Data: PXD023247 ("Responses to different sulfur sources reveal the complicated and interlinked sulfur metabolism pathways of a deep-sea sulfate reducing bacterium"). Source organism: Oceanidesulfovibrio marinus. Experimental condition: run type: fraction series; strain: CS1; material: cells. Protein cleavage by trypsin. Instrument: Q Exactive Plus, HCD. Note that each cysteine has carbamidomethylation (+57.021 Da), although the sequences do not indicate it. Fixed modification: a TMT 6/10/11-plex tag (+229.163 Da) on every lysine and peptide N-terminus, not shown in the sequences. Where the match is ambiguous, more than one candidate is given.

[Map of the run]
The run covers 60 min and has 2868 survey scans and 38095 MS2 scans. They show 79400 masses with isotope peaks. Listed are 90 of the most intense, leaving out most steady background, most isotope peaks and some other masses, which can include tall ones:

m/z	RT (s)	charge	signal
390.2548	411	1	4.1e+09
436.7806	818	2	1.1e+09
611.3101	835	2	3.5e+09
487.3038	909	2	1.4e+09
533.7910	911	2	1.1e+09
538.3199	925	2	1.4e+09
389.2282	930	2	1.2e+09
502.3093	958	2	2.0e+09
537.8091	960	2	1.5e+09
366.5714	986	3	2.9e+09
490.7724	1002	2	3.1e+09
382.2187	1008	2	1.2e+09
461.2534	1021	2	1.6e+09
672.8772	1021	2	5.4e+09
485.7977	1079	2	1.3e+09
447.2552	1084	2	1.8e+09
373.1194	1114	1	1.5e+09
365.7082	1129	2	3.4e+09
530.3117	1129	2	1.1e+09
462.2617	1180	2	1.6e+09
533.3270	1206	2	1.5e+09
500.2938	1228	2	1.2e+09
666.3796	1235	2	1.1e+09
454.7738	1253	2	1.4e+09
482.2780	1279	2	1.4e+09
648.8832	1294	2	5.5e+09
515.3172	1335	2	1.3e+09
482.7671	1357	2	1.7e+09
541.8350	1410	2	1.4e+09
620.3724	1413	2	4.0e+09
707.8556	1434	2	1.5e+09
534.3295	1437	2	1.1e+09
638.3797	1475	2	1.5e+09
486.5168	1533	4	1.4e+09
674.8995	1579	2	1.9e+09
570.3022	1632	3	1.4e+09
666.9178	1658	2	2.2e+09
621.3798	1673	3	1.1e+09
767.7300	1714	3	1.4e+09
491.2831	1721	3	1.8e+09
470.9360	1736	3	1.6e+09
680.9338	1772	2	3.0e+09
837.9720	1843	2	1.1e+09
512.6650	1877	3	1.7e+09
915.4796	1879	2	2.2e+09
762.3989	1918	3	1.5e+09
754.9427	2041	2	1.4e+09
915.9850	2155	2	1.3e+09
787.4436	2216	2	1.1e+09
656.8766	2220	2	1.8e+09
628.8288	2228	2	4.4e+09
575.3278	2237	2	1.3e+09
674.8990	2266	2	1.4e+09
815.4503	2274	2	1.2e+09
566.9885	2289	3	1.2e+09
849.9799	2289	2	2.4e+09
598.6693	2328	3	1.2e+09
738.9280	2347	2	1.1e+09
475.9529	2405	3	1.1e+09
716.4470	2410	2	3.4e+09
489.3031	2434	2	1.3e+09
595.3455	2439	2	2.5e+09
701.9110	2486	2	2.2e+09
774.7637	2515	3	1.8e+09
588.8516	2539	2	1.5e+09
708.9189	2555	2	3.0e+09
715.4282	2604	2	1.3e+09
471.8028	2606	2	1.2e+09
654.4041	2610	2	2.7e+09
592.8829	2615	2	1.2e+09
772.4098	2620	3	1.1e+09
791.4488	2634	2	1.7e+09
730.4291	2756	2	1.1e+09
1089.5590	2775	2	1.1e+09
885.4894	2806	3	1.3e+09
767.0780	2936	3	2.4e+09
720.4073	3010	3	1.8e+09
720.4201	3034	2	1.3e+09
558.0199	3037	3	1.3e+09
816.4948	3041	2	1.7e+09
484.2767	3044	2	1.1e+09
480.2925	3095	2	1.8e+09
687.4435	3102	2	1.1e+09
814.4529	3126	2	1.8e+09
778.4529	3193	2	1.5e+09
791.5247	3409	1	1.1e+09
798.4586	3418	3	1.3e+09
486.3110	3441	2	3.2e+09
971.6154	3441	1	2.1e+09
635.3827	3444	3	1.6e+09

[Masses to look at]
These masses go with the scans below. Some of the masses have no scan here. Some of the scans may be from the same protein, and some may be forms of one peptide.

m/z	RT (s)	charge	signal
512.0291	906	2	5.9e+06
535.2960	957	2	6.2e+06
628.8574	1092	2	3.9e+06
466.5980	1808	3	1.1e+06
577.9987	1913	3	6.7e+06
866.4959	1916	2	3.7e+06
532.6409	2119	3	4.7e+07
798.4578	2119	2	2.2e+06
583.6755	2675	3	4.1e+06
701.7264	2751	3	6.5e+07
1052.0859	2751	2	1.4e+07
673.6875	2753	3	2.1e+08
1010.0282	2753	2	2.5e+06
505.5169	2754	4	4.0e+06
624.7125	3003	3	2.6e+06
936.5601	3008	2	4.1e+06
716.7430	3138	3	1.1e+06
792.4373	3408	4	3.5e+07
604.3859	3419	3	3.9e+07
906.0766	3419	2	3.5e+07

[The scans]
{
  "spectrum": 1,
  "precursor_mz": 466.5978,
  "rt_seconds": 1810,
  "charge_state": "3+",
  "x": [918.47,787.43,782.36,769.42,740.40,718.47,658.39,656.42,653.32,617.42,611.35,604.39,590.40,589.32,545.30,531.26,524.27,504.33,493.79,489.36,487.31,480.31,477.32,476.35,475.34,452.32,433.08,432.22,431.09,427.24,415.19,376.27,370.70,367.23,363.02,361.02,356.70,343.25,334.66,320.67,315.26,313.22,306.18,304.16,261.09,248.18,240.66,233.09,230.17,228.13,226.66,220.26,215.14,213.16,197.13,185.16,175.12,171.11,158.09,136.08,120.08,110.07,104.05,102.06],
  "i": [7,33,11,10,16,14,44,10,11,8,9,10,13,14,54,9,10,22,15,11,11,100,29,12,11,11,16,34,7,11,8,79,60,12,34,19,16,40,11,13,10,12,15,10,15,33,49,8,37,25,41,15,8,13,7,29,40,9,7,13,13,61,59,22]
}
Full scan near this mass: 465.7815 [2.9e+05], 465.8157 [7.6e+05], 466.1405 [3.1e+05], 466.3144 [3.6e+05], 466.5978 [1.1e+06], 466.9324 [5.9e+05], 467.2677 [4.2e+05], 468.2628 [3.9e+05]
Top candidate: LHMEIIQER, very strong
From: Elongation factor 4 (lepA, A0A6P1ZBW1)
Identified fragments:
m/z 480.31: b2
m/z 110.07: Imm-H
m/z 370.70: b4^2+
m/z 104.05: Imm-M
m/z 545.30: y4
m/z 240.66: b2^2+
m/z 658.39: y5
m/z 343.25: b1
m/z 175.12: y1
m/z 230.17: cleaved tag
m/z 432.22: y3
m/z 787.43: y6
m/z 102.06: Imm-E
m/z 740.40: b4
m/z 306.18: b3^2+
m/z 261.09: int. ME
m/z 452.32: a2
m/z 427.24: b5^2+
m/z 769.42: y6-H2O
m/z 304.16: y2
m/z 315.26: a1
m/z 611.35: b3
m/z 233.09: int. ME-CO
m/z 415.19: y3-NH3
m/z 918.47: y7
m/z 158.09: y1-NH3

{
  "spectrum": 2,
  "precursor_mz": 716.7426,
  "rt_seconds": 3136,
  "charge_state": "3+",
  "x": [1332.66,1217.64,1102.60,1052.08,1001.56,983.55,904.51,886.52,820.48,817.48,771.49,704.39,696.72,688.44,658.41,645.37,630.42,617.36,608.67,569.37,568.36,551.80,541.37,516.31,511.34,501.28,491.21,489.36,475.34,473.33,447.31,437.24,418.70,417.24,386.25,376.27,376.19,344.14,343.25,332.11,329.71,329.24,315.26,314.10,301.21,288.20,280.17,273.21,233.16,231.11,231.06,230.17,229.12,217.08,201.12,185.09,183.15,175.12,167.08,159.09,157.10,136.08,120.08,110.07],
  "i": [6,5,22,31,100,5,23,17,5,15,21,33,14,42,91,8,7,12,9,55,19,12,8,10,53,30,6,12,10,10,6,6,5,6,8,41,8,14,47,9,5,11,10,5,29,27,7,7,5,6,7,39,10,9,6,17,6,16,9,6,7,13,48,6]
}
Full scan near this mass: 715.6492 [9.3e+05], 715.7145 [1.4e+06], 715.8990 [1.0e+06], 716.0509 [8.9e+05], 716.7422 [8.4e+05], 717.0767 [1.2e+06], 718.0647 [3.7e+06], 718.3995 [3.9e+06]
Top candidate: VETVQGGTLFIDNPAK via the M+1 peak, weak
From: Elongation factor 4 (lepA, A0A6P1ZBW1), if the peptide is right
Identified fragments:
m/z 1001.56: b8
m/z 658.41: y4
m/z 120.08: Imm-F
m/z 376.27: y1
m/z 230.17: cleaved tag
m/z 886.52: y6
m/z 329.24: b1
m/z 376.19: int. FID
m/z 447.31: y2
m/z 983.55: b8-H2O
m/z 329.71: y4^2+

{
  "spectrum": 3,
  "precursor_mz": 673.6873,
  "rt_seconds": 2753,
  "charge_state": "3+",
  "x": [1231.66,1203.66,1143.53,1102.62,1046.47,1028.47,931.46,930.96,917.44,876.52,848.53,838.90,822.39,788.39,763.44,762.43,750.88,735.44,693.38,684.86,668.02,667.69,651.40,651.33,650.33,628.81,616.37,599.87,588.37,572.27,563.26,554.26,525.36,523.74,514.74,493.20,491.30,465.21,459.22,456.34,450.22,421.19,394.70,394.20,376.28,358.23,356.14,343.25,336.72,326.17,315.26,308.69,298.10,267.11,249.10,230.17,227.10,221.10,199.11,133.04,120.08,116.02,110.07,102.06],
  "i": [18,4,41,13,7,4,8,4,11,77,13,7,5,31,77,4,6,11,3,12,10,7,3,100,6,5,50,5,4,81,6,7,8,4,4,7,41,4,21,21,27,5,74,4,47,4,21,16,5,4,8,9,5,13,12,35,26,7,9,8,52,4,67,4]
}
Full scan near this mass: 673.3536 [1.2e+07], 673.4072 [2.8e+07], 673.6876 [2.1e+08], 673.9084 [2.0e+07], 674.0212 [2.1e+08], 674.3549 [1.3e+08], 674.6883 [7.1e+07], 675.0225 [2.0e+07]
Top candidate: LLCFLPEEHCDK, very strong
From: Hydrogenase expression/formation protein HypE (hypE, A0ABX6NI24)
Identified fragments:
m/z 651.33: y3
m/z 572.27: y7^2+
m/z 876.52: b5
m/z 763.44: b4
m/z 394.70: y4^2+
m/z 110.07: Imm-H
m/z 120.08: Imm-F
m/z 616.37: b3
m/z 376.28: y1
m/z 1143.53: y7
m/z 491.30: y2
m/z 230.17: cleaved tag
m/z 788.39: y4
m/z 450.22: y5-H2O^2+
m/z 227.10: int. PE
m/z 459.22: y5^2+
m/z 456.34: b2
m/z 356.14: int. PEE
m/z 1231.66: b8
m/z 343.25: b1
m/z 848.53: a5
m/z 267.11: int. EH
m/z 1102.62: b7
m/z 684.86: b9^2+
m/z 249.10: int. EH-H2O
m/z 735.44: a4
m/z 917.44: y5
m/z 668.02: precursor-NH3^3+
m/z 199.11: int. PE-CO
m/z 315.26: a1
m/z 133.04: Imm-C(cam)
m/z 493.20: int. PEEH
m/z 667.69: precursor-H2O^3+
m/z 838.90: y11^2+
m/z 1046.47: y6
m/z 563.26: y7-H2O^2+
m/z 421.19: int. LCF
m/z 822.39: b11^2+
m/z 298.10: int. HC
m/z 628.81: y8^2+
m/z 523.74: y6^2+
m/z 588.37: a3
m/z 1203.66: a8
m/z 102.06: Imm-E
m/z 1028.47: y6-H2O
m/z 326.17: y3^2+
m/z 514.74: y6-H2O^2+

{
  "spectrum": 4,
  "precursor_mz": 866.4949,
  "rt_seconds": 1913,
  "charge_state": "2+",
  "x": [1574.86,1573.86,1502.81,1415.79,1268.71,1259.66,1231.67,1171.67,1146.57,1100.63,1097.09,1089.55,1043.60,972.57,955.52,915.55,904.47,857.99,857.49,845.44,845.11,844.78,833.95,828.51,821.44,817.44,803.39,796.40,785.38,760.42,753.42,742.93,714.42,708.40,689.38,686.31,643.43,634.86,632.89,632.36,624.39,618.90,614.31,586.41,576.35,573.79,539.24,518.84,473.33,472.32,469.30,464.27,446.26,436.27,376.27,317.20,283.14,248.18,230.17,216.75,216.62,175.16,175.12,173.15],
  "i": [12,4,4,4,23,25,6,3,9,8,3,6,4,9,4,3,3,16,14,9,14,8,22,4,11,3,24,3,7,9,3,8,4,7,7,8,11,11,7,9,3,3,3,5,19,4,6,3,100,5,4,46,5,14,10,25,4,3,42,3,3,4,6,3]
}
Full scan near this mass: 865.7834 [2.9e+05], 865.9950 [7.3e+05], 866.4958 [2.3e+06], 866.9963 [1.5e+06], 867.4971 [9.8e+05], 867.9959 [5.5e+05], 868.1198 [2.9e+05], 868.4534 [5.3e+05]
Top candidate: SFPAGAGSGQGLPK, very strong
From: Kinase inhibitor (DQK91_21315, A0A6P1Z9Y5)
Identified fragments:
m/z 473.33: y2
m/z 464.27: b2
m/z 230.17: cleaved tag
m/z 1259.66: b12
m/z 317.20: b1
m/z 1268.71: y12
m/z 857.99: precursor-H2O^2+ isotope
m/z 436.27: a2
m/z 857.49: precursor-H2O^2+
m/z 634.86: y12^2+
m/z 643.43: y4
m/z 376.27: y1
m/z 632.36: b4
m/z 972.57: y8
m/z 1146.57: b11
m/z 760.42: b6
m/z 1100.63: y10
m/z 708.40: y13^2+
m/z 689.38: b5
m/z 1231.67: a12
m/z 1089.55: b10
m/z 446.26: b2-H2O
m/z 586.41: y3
m/z 1415.79: y13
m/z 828.51: y6
m/z 1043.60: y9
m/z 1171.67: y11
m/z 915.55: y7
m/z 817.44: b7
m/z 904.47: b8

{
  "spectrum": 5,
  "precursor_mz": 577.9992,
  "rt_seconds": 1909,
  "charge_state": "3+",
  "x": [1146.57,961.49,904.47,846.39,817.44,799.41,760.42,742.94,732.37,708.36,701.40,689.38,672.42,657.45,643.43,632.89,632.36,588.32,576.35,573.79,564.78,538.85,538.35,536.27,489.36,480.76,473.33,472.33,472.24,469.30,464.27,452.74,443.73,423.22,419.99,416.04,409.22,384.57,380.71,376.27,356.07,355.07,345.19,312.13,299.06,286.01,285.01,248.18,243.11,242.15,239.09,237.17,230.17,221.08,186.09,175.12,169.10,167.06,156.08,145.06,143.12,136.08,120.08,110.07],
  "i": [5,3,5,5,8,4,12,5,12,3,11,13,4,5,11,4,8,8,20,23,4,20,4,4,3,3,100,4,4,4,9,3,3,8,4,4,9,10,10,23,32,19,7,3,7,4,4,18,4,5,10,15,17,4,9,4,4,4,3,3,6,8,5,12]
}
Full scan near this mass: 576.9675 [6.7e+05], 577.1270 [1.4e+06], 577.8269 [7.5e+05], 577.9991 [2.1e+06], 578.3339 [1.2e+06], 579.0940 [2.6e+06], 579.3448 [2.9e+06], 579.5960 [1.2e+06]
The same neutral mass as scan 4, in a different charge state and at about the same time. The peaks in common include that scan's b5, b6, b7, b8, b11, y1, y2 and y4.
Top candidate: SFPAGAGSGQGLPK, very strong
From: Kinase inhibitor (DQK91_21315, A0A6P1Z9Y5)
Identified fragments:
m/z 473.33: y2
m/z 376.27: y1
m/z 230.17: cleaved tag
m/z 237.17: y2^2+
m/z 689.38: b5
m/z 760.42: b6
m/z 643.43: y4
m/z 186.09: int. GAG
m/z 464.27: b2
m/z 632.36: b4
m/z 817.44: b7
m/z 120.08: Imm-F
m/z 1146.57: b11
m/z 904.47: b8
m/z 243.11: int. GQG
m/z 961.49: b9

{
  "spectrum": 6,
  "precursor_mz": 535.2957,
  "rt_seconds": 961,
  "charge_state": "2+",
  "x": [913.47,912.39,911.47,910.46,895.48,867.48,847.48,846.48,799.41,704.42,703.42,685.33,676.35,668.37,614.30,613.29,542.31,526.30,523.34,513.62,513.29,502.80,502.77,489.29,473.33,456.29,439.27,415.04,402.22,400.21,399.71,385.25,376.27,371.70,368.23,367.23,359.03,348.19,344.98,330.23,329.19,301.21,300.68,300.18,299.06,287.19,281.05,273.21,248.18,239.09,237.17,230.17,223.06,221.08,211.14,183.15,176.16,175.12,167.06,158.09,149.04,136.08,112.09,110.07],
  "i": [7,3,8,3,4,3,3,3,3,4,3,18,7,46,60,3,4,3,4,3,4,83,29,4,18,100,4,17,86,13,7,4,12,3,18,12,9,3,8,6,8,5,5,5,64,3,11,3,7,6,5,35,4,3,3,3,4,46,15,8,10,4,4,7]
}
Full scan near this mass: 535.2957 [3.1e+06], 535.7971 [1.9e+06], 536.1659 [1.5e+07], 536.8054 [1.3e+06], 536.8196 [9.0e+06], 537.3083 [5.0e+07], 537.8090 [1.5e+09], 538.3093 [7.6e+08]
Top candidate: GDPDAPLR, very strong
From: Elongation factor 4 (lepA, A0A6P1ZBW1)
Identified fragments:
m/z 456.29: y4
m/z 402.22: b2
m/z 614.30: b4
m/z 668.37: y6
m/z 175.12: y1
m/z 230.17: cleaved tag
m/z 368.23: y3-NH3
m/z 685.33: b5
m/z 158.09: y1-NH3
m/z 112.09: Imm-R-NH3
m/z 385.25: y3
m/z 439.27: y4-NH3
m/z 895.48: b7
m/z 287.19: b1
m/z 183.15: int. PL-CO
m/z 211.14: int. PL
m/z 867.48: a7

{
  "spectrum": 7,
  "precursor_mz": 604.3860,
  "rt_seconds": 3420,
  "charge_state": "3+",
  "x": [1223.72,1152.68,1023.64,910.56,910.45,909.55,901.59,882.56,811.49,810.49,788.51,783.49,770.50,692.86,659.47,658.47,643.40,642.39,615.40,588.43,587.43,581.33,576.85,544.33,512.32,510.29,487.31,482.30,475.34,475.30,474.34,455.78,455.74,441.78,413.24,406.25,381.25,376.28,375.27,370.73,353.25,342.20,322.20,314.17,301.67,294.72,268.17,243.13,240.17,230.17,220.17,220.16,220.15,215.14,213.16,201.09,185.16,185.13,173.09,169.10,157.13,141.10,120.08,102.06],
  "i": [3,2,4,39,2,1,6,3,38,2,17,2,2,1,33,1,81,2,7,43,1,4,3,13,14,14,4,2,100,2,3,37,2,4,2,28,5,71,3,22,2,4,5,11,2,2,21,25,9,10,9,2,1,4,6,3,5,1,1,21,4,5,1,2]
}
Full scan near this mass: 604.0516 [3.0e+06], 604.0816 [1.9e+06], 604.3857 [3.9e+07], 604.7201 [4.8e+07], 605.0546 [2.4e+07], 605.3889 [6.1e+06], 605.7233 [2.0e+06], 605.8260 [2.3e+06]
Top candidate: TGVGVPAVLEAIVK, very strong
From: Elongation factor 4 (lepA, A0A6P1ZBW1)
Identified fragments:
m/z 475.34: y2
m/z 643.40: b5
m/z 376.28: y1
m/z 588.43: y3
m/z 910.56: b8
m/z 811.49: b7
m/z 659.47: y4
m/z 243.13: int. LE
m/z 268.17: int. VPA
m/z 169.10: int. PA
m/z 788.51: y5
m/z 510.29: int. PAVLE
m/z 544.33: b4
m/z 314.17: int. LEA
m/z 230.17: cleaved tag
m/z 615.40: a5
m/z 213.16: int. VL
m/z 901.59: y6
m/z 185.16: int. VL-CO
m/z 141.10: int. PA-CO
m/z 381.25: int. PAVL
m/z 487.31: b3
m/z 1023.64: b9
m/z 342.20: int. VLE
m/z 215.14: int. LE-CO
m/z 157.13: int. AI-CO
m/z 581.33: int. PAVLEA
m/z 1223.72: b11
m/z 201.09: int. EA
m/z 882.56: a8
m/z 413.24: int. AVLE
m/z 770.50: y5-H2O
m/z 475.30: y12^3+
m/z 783.49: a7
m/z 294.72: y3^2+
m/z 1152.68: b10
m/z 102.06: Imm-E
m/z 185.13: int. AI
m/z 173.09: int. EA-CO

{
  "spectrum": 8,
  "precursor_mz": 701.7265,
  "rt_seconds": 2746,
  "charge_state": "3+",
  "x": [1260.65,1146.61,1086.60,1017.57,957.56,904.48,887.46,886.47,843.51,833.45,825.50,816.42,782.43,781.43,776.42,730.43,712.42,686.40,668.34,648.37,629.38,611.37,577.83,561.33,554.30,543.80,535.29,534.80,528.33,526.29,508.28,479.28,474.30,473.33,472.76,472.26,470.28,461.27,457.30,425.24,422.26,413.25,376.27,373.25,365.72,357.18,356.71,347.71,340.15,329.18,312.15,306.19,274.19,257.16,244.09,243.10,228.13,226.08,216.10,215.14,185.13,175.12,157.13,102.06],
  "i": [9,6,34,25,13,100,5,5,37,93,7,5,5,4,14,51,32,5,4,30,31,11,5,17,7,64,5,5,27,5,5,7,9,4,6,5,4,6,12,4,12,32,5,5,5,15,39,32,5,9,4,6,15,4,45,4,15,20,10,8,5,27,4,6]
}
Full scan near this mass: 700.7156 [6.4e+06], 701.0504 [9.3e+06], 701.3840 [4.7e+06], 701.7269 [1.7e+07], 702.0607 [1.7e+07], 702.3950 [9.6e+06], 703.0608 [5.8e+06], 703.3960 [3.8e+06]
Top candidate: GGLATTLNEIAGQSSTVVR, very strong
From: Hydrogenase expression/formation protein HypE (hypE, A0ABX6NI24)
Identified fragments:
m/z 904.48: y9
m/z 833.45: y8
m/z 730.43: b6
m/z 244.09: int. NE
m/z 843.51: b7
m/z 1086.60: b9
m/z 712.42: b6-H2O
m/z 629.38: b5
m/z 648.37: y6
m/z 175.12: y1
m/z 528.33: b4
m/z 1017.57: y10
m/z 226.08: int. NE-H2O
m/z 561.33: y5
m/z 228.13: int. LN
m/z 274.19: y2
m/z 357.18: int. LNE
m/z 776.42: y7
m/z 957.56: b8
m/z 457.30: b3
m/z 611.37: b5-H2O
m/z 216.10: int. QS
m/z 1260.65: y12
m/z 474.30: y4
m/z 329.18: int. TLN
m/z 215.14: int. TL
m/z 825.50: b7-H2O
m/z 1146.61: y11
m/z 102.06: Imm-E
m/z 373.25: y3
m/z 887.46: y9-NH3
m/z 185.13: int. LA
m/z 816.42: y8-NH3
m/z 886.47: y9-H2O
m/z 157.13: int. LA-CO
m/z 257.16: y2-NH3

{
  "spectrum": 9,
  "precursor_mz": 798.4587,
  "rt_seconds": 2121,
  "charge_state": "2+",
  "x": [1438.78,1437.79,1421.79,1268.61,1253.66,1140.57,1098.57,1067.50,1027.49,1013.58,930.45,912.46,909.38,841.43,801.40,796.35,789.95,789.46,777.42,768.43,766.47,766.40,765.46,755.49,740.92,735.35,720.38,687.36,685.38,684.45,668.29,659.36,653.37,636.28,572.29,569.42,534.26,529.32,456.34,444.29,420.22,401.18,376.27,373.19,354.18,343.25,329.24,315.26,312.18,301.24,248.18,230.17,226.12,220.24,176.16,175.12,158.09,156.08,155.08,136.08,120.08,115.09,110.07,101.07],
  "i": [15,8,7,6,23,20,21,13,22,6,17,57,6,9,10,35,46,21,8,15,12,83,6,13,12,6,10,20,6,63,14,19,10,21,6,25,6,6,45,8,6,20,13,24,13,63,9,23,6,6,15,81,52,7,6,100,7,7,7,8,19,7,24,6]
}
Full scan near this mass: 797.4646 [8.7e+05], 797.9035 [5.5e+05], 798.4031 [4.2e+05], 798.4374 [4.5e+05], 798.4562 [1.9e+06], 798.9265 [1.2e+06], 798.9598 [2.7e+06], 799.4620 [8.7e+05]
Top candidate: LLLDAGSGGLASHR, very strong
From: Hydrogenase expression/formation protein HypE (hypE, A0ABX6NI24)
Identified fragments:
m/z 175.12: y1
m/z 766.40: y8-H2O
m/z 230.17: cleaved tag
m/z 343.25: b1
m/z 684.45: b4
m/z 912.46: y10
m/z 789.95: precursor-NH3^2+
m/z 456.34: b2
m/z 569.42: b3
m/z 110.07: Imm-H
m/z 1253.66: y13
m/z 315.26: a1
m/z 1027.49: y11
m/z 789.46: precursor-H2O^2+
m/z 1140.57: y12
m/z 755.49: b5
m/z 841.43: y9
m/z 158.09: y1-NH3
m/z 1421.79: b13
m/z 1013.58: b9
m/z 312.18: y2

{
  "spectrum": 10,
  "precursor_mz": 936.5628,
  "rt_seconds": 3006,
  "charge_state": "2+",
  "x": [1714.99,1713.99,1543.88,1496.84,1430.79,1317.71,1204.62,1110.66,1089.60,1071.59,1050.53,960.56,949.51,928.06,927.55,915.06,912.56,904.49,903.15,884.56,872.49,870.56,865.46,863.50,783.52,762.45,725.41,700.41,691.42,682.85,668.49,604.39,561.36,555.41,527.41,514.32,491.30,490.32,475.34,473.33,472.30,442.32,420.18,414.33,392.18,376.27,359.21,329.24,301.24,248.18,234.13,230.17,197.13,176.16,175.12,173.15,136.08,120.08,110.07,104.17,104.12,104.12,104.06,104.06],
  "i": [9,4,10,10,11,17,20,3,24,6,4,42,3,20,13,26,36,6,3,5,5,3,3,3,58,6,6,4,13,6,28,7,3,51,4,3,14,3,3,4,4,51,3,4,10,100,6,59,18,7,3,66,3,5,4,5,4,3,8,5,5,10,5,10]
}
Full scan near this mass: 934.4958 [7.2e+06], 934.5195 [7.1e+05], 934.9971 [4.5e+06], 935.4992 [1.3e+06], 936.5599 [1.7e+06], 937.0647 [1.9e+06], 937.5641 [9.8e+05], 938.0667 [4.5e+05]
Top candidate: VLLLDEPTASLDK, very strong
From: ABC transporter ATP-binding protein (E8L03_13535, A0ABX6NI43)
Identified fragments:
m/z 376.27: y1
m/z 230.17: cleaved tag
m/z 329.24: b1
m/z 783.52: b5
m/z 442.32: b2
m/z 555.41: b3
m/z 960.56: y7
m/z 912.56: b6
m/z 668.49: b4
m/z 1089.60: y8
m/z 928.06: precursor-H2O^2+ isotope
m/z 1204.62: y9
m/z 301.24: a1
m/z 1317.71: y10
m/z 491.30: y2
m/z 927.55: precursor-H2O^2+
m/z 691.42: y4
m/z 1430.79: y11
m/z 1543.88: y12
m/z 1496.84: b12
m/z 604.39: y3
m/z 1071.59: y8-H2O
m/z 762.45: y5
m/z 884.56: a6
m/z 527.41: a3
m/z 414.33: a2
m/z 863.50: y6
m/z 1110.66: b8

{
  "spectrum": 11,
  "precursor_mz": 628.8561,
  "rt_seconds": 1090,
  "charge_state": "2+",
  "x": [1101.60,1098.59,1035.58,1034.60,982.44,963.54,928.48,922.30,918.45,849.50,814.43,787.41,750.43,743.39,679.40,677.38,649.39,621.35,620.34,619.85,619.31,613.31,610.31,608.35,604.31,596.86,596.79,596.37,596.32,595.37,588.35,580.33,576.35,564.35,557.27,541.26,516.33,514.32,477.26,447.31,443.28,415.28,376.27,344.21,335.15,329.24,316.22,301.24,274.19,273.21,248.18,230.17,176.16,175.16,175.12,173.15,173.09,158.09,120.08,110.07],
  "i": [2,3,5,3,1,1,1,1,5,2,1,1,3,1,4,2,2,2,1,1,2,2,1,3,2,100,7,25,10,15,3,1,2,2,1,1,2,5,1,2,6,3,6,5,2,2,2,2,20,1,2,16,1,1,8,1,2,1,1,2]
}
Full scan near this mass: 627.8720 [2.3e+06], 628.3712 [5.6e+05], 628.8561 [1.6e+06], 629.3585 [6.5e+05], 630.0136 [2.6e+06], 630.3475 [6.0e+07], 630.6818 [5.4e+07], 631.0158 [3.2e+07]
Top candidate: NVAYGM[Oxidation]K, strong
From: ABC transporter ATP-binding protein (E8L03_13535, A0ABX6NI43)
Identified fragments:
m/z 596.86: precursor-CH4SO^2+
m/z 230.17: cleaved tag
m/z 443.28: b2
m/z 376.27: y1
m/z 344.21: b1
m/z 514.32: b3
m/z 679.40: y4-CH4SO
m/z 415.28: a2
m/z 750.43: y5-CH4SO
m/z 516.33: y3-CH4SO
m/z 677.38: b4
m/z 649.39: a4
m/z 316.22: a1
m/z 849.50: y6-CH4SO
m/z 620.34: precursor-NH3^2+
m/z 619.85: precursor-H2O^2+
m/z 580.33: y3
m/z 743.39: y4
m/z 814.43: y5

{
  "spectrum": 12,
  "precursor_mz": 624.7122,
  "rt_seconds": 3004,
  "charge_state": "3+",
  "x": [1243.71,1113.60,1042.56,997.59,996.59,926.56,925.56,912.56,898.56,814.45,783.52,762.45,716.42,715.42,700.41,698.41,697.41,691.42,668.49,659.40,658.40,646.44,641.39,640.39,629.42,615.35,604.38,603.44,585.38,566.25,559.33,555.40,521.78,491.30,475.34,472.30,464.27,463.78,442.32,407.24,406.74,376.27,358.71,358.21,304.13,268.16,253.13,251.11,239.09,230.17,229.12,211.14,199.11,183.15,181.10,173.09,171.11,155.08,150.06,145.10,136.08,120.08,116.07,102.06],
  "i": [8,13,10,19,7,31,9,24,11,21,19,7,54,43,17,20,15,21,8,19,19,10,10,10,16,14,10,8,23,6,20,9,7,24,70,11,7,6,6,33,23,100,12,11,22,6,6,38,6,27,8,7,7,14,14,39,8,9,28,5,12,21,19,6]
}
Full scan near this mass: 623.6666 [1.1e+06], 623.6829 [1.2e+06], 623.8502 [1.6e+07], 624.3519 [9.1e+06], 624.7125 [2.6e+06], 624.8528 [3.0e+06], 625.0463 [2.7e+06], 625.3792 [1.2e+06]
The same neutral mass as scan 10, at another charge and at about the same time. Shared peaks include that scan's b4, b5, b6, y1, y2, y3, y4 and y5.
Top candidate: VLLLDEPTASLDK, strong
From: ABC transporter ATP-binding protein (E8L03_13535, A0ABX6NI43)
Identified fragments:
m/z 376.27: y1
m/z 230.17: cleaved tag
m/z 912.56: b6
m/z 491.30: y2
m/z 691.42: y4
m/z 783.52: b5
m/z 604.38: y3
m/z 555.40: b3
m/z 668.49: b4
m/z 762.45: y5
m/z 442.32: b2
m/z 102.06: Imm-E

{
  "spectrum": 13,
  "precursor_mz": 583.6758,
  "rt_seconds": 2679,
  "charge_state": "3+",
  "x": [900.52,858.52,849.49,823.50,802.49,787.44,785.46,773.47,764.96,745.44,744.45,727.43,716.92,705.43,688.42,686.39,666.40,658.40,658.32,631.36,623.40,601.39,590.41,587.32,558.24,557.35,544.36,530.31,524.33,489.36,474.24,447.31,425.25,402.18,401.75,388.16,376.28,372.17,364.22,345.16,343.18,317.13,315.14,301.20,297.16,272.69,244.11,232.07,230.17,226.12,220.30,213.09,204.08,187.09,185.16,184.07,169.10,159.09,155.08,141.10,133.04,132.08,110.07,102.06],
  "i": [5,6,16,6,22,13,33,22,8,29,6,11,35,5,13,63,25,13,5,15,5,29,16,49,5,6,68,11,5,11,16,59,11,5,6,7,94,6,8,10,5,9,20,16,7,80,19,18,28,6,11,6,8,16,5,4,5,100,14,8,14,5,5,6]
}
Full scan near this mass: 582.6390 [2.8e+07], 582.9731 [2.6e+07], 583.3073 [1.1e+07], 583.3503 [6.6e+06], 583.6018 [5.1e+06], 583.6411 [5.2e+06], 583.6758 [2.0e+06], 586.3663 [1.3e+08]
Top candidate: DLVTELPEVHVLR, strong
From: Hydrogenase expression/formation protein HypE (hypE, A0ABX6NI24)
Identified fragments:
m/z 230.17: cleaved tag
m/z 849.49: y7
m/z 787.44: b5
m/z 658.40: b4
m/z 425.25: y7^2+
m/z 102.06: Imm-E
m/z 557.35: b3
m/z 524.33: y4
m/z 110.07: Imm-H
m/z 623.40: y5
m/z 900.52: b6
Looks chimeric with: DELVVLTGKDPDTLK (4+, m/z 583.35): y1 376.28, b2 474.24, y2 489.36, b3 587.32, y3 590.41, b4 686.39, y4 705.43, b5 785.46, y5 802.49

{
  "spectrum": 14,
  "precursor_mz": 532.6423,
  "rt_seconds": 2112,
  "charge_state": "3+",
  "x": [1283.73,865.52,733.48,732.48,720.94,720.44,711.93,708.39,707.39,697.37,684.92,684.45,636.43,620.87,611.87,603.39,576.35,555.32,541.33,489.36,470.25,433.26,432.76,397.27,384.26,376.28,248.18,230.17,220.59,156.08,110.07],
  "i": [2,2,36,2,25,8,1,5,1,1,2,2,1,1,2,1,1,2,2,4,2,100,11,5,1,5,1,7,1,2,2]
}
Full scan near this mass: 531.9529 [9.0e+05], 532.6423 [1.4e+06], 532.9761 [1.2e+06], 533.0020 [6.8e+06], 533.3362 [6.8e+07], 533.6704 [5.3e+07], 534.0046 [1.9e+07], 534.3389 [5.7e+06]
Top candidate: LLLDAGSGGLASHR, weak
From: Hydrogenase expression/formation protein HypE (hypE, A0ABX6NI24), if the peptide is right
Identified fragments:
m/z 230.17: cleaved tag
m/z 684.45: b4
m/z 470.25: y4
m/z 110.07: Imm-H
m/z 697.37: y7

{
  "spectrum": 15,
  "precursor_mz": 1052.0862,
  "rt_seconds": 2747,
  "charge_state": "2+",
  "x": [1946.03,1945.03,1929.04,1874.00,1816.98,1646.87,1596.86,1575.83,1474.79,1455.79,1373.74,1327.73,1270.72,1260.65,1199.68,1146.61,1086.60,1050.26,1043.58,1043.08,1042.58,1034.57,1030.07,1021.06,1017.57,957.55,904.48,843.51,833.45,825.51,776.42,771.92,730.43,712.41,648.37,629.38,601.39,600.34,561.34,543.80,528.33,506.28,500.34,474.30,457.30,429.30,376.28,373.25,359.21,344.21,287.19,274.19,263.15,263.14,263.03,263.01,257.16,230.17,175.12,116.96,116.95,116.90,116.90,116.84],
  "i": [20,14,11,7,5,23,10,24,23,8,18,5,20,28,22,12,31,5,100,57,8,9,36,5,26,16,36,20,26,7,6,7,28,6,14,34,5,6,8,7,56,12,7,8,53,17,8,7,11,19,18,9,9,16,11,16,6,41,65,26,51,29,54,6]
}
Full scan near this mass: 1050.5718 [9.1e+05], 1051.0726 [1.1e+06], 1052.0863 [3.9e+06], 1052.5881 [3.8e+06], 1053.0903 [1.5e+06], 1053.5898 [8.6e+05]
The same neutral mass as scan 8, in a different charge state and at about the same time. Shared peaks include scan 8's y5, y6, y7, y8, y9, y10, y11 and y12.
Top candidate: GGLATTLNEIAGQSSTVVR, very strong
From: Hydrogenase expression/formation protein HypE (hypE, A0ABX6NI24)
Identified fragments:
m/z 1043.58: precursor-NH3^2+
m/z 175.12: y1
m/z 1043.08: precursor-H2O^2+
m/z 528.33: b4
m/z 457.30: b3
m/z 230.17: cleaved tag
m/z 904.48: y9
m/z 629.38: b5
m/z 1086.60: b9
m/z 1260.65: y12
m/z 730.43: b6
m/z 833.45: y8
m/z 1017.57: y10
m/z 1575.83: y15
m/z 1646.87: y16
m/z 1474.79: y14
m/z 1199.68: b10
m/z 1270.72: b11
m/z 843.51: b7
m/z 344.21: b2
m/z 287.19: b1
m/z 1373.74: y13
m/z 429.30: a3
m/z 957.55: b8
m/z 648.37: y6
m/z 1146.61: y11
m/z 1929.04: b18
m/z 274.19: y2
m/z 1455.79: b13
m/z 561.34: y5
m/z 474.30: y4
m/z 825.51: b7-H2O
m/z 373.25: y3
m/z 500.34: a4
m/z 712.41: b6-H2O
m/z 776.42: y7
m/z 257.16: y2-NH3
m/z 601.39: a5
m/z 1816.98: y18

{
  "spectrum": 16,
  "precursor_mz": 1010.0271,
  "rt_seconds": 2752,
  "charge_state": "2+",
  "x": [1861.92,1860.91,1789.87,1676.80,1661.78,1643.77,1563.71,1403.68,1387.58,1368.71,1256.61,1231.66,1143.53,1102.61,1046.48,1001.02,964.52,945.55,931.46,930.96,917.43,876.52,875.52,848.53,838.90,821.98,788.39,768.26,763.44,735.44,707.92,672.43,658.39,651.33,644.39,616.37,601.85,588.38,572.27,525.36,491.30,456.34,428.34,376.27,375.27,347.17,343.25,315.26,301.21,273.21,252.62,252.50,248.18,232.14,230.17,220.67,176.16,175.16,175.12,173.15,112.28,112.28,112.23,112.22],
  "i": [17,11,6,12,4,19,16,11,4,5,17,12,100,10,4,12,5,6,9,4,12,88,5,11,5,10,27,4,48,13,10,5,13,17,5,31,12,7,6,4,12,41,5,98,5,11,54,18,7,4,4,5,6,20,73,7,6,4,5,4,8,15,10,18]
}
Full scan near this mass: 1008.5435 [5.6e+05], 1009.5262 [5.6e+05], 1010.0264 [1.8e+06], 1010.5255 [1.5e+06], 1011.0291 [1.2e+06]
Same neutral mass as scan 3, at another charge and at about the same time. Recurring here: scan 3's y2, y3, y4, y5, y6, y7, y7^2+ and y11^2+.
Top candidate: LLCFLPEEHCDK, very strong
From: Hydrogenase expression/formation protein HypE (hypE, A0ABX6NI24)
Identified fragments:
m/z 1143.53: y7
m/z 376.27: y1
m/z 876.52: b5
m/z 230.17: cleaved tag
m/z 343.25: b1
m/z 763.44: b4
m/z 456.34: b2
m/z 616.37: b3
m/z 788.39: y4
m/z 1643.77: b11
m/z 315.26: a1
m/z 1256.61: y8
m/z 651.33: y3
m/z 1563.71: y10
m/z 735.44: a4
m/z 1001.02: precursor-H2O^2+
m/z 1676.80: y11
m/z 1231.66: b8
m/z 917.43: y5
m/z 491.30: y2
m/z 1403.68: y9
m/z 848.53: a5
m/z 1102.61: b7
m/z 588.38: a3
m/z 572.27: y7^2+
m/z 838.90: y11^2+
m/z 1368.71: b9
m/z 428.34: a2
m/z 768.26: int. PEEHCD
m/z 1046.48: y6

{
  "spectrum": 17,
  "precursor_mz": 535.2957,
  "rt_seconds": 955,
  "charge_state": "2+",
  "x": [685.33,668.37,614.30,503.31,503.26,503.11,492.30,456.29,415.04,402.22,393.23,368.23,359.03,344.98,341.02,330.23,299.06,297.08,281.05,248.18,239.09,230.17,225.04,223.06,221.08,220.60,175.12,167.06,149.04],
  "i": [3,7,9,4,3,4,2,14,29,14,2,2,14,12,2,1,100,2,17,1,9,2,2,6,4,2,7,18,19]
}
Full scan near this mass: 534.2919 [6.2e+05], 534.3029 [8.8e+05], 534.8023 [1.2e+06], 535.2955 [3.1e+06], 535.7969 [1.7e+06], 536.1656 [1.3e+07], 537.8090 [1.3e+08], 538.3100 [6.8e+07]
The same precursor as scan 6 and at about the same time. Recurring here: that scan's b2, b4, b5, y1, y4 and y6.
Top candidate: GDPDAPLR, very strong
From: Elongation factor 4 (lepA, A0A6P1ZBW1)
Identified fragments:
m/z 402.22: b2
m/z 456.29: y4
m/z 614.30: b4
m/z 668.37: y6
m/z 175.12: y1
m/z 685.33: b5
m/z 230.17: cleaved tag
m/z 368.23: y3-NH3

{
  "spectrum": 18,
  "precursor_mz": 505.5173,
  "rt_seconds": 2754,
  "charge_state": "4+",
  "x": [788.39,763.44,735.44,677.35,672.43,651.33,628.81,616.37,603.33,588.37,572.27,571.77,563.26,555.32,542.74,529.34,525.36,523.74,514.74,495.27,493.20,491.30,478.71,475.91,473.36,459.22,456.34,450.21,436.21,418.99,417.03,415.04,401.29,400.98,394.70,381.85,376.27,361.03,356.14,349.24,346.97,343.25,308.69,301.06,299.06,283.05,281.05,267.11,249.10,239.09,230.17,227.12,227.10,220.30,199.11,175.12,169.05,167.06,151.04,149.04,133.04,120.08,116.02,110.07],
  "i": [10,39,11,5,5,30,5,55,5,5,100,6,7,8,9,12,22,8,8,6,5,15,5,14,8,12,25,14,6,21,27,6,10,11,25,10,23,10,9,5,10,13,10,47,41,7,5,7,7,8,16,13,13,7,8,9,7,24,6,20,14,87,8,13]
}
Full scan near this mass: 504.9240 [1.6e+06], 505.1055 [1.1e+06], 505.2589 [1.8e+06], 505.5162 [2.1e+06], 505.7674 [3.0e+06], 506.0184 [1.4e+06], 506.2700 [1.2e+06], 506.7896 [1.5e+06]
Same neutral mass as scan 3, in a different charge state and at about the same time. The peaks in common include scan 3's y2, y3, y4, y4^2+, y5^2+, y6^2+, y7^2+ and y8^2+.
Top candidate: LLCFLPEEHCDK, very strong
From: Hydrogenase expression/formation protein HypE (hypE, A0ABX6NI24)
Identified fragments:
m/z 572.27: y7^2+
m/z 120.08: Imm-F
m/z 616.37: b3
m/z 763.44: b4
m/z 651.33: y3
m/z 394.70: y4^2+
m/z 456.34: b2
m/z 376.27: y1
m/z 230.17: cleaved tag
m/z 491.30: y2
m/z 450.21: y5-H2O^2+
m/z 133.04: Imm-C(cam)
m/z 110.07: Imm-H
m/z 343.25: b1
m/z 227.10: int. PE
m/z 459.22: y5^2+
m/z 735.44: a4
m/z 381.85: y7^3+
m/z 788.39: y4
m/z 356.14: int. PEE
m/z 199.11: int. PE-CO
m/z 523.74: y6^2+
m/z 514.74: y6-H2O^2+
m/z 249.10: int. EH-H2O
m/z 267.11: int. EH
m/z 563.26: y7-H2O^2+
m/z 588.37: a3
m/z 493.20: int. PEEH
m/z 628.81: y8^2+

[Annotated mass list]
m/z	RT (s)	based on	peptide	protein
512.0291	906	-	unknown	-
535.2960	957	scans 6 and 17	GDPDAPLR	lepA
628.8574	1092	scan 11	NVAYGM[Oxidation]K	ABC transporter ATP-binding protein (A0ABX6NI43)
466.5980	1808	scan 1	LHMEIIQER	lepA
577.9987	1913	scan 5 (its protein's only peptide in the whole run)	SFPAGAGSGQGLPK	Kinase inhibitor (A0A6P1Z9Y5) (rests on one peptide)
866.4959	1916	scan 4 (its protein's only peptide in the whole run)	SFPAGAGSGQGLPK	Kinase inhibitor (A0A6P1Z9Y5) (rests on one peptide)
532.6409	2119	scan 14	LLLDAGSGGLASHR (uncertain)	hypE, if the peptide is right
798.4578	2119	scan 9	LLLDAGSGGLASHR	hypE
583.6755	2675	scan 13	DLVTELPEVHVLR	hypE
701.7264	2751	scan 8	GGLATTLNEIAGQSSTVVR	hypE
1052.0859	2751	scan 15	GGLATTLNEIAGQSSTVVR	hypE
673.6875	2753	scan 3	LLCFLPEEHCDK	hypE
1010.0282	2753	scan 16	LLCFLPEEHCDK	hypE
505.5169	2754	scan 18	LLCFLPEEHCDK	hypE
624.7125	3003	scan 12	VLLLDEPTASLDK	ABC transporter ATP-binding protein (A0ABX6NI43)
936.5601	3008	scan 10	VLLLDEPTASLDK	ABC transporter ATP-binding protein (A0ABX6NI43)
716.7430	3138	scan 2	VETVQGGTLFIDNPAK via the M+1 peak (only a guess)	lepA, if the peptide is right
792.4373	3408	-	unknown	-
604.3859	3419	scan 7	TGVGVPAVLEAIVK	lepA
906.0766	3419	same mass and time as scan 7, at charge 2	TGVGVPAVLEAIVK	lepA

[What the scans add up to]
- Scans 1, 6, 7 and 17: 3 peptides of Elongation factor 4 (lepA, A0A6P1ZBW1). These scans cover residues 168-181, 188-195 and 349-357 of its 601 residues. Scan 2 may belong here too.
- Scans 3, 8, 9, 13, 15, 16 and 18: 4 peptides of Hydrogenase expression/formation protein HypE (hypE, A0ABX6NI24). These scans cover residues 4-17, 206-218, 223-241 and 273-284 of its 342 residues. Scan 14 may belong here too.
- Scans 10, 11 and 12: 2 peptides of ABC transporter ATP-binding protein (E8L03_13535, A0ABX6NI43). These scans cover residues 94-100 and 153-165 of its 216 residues.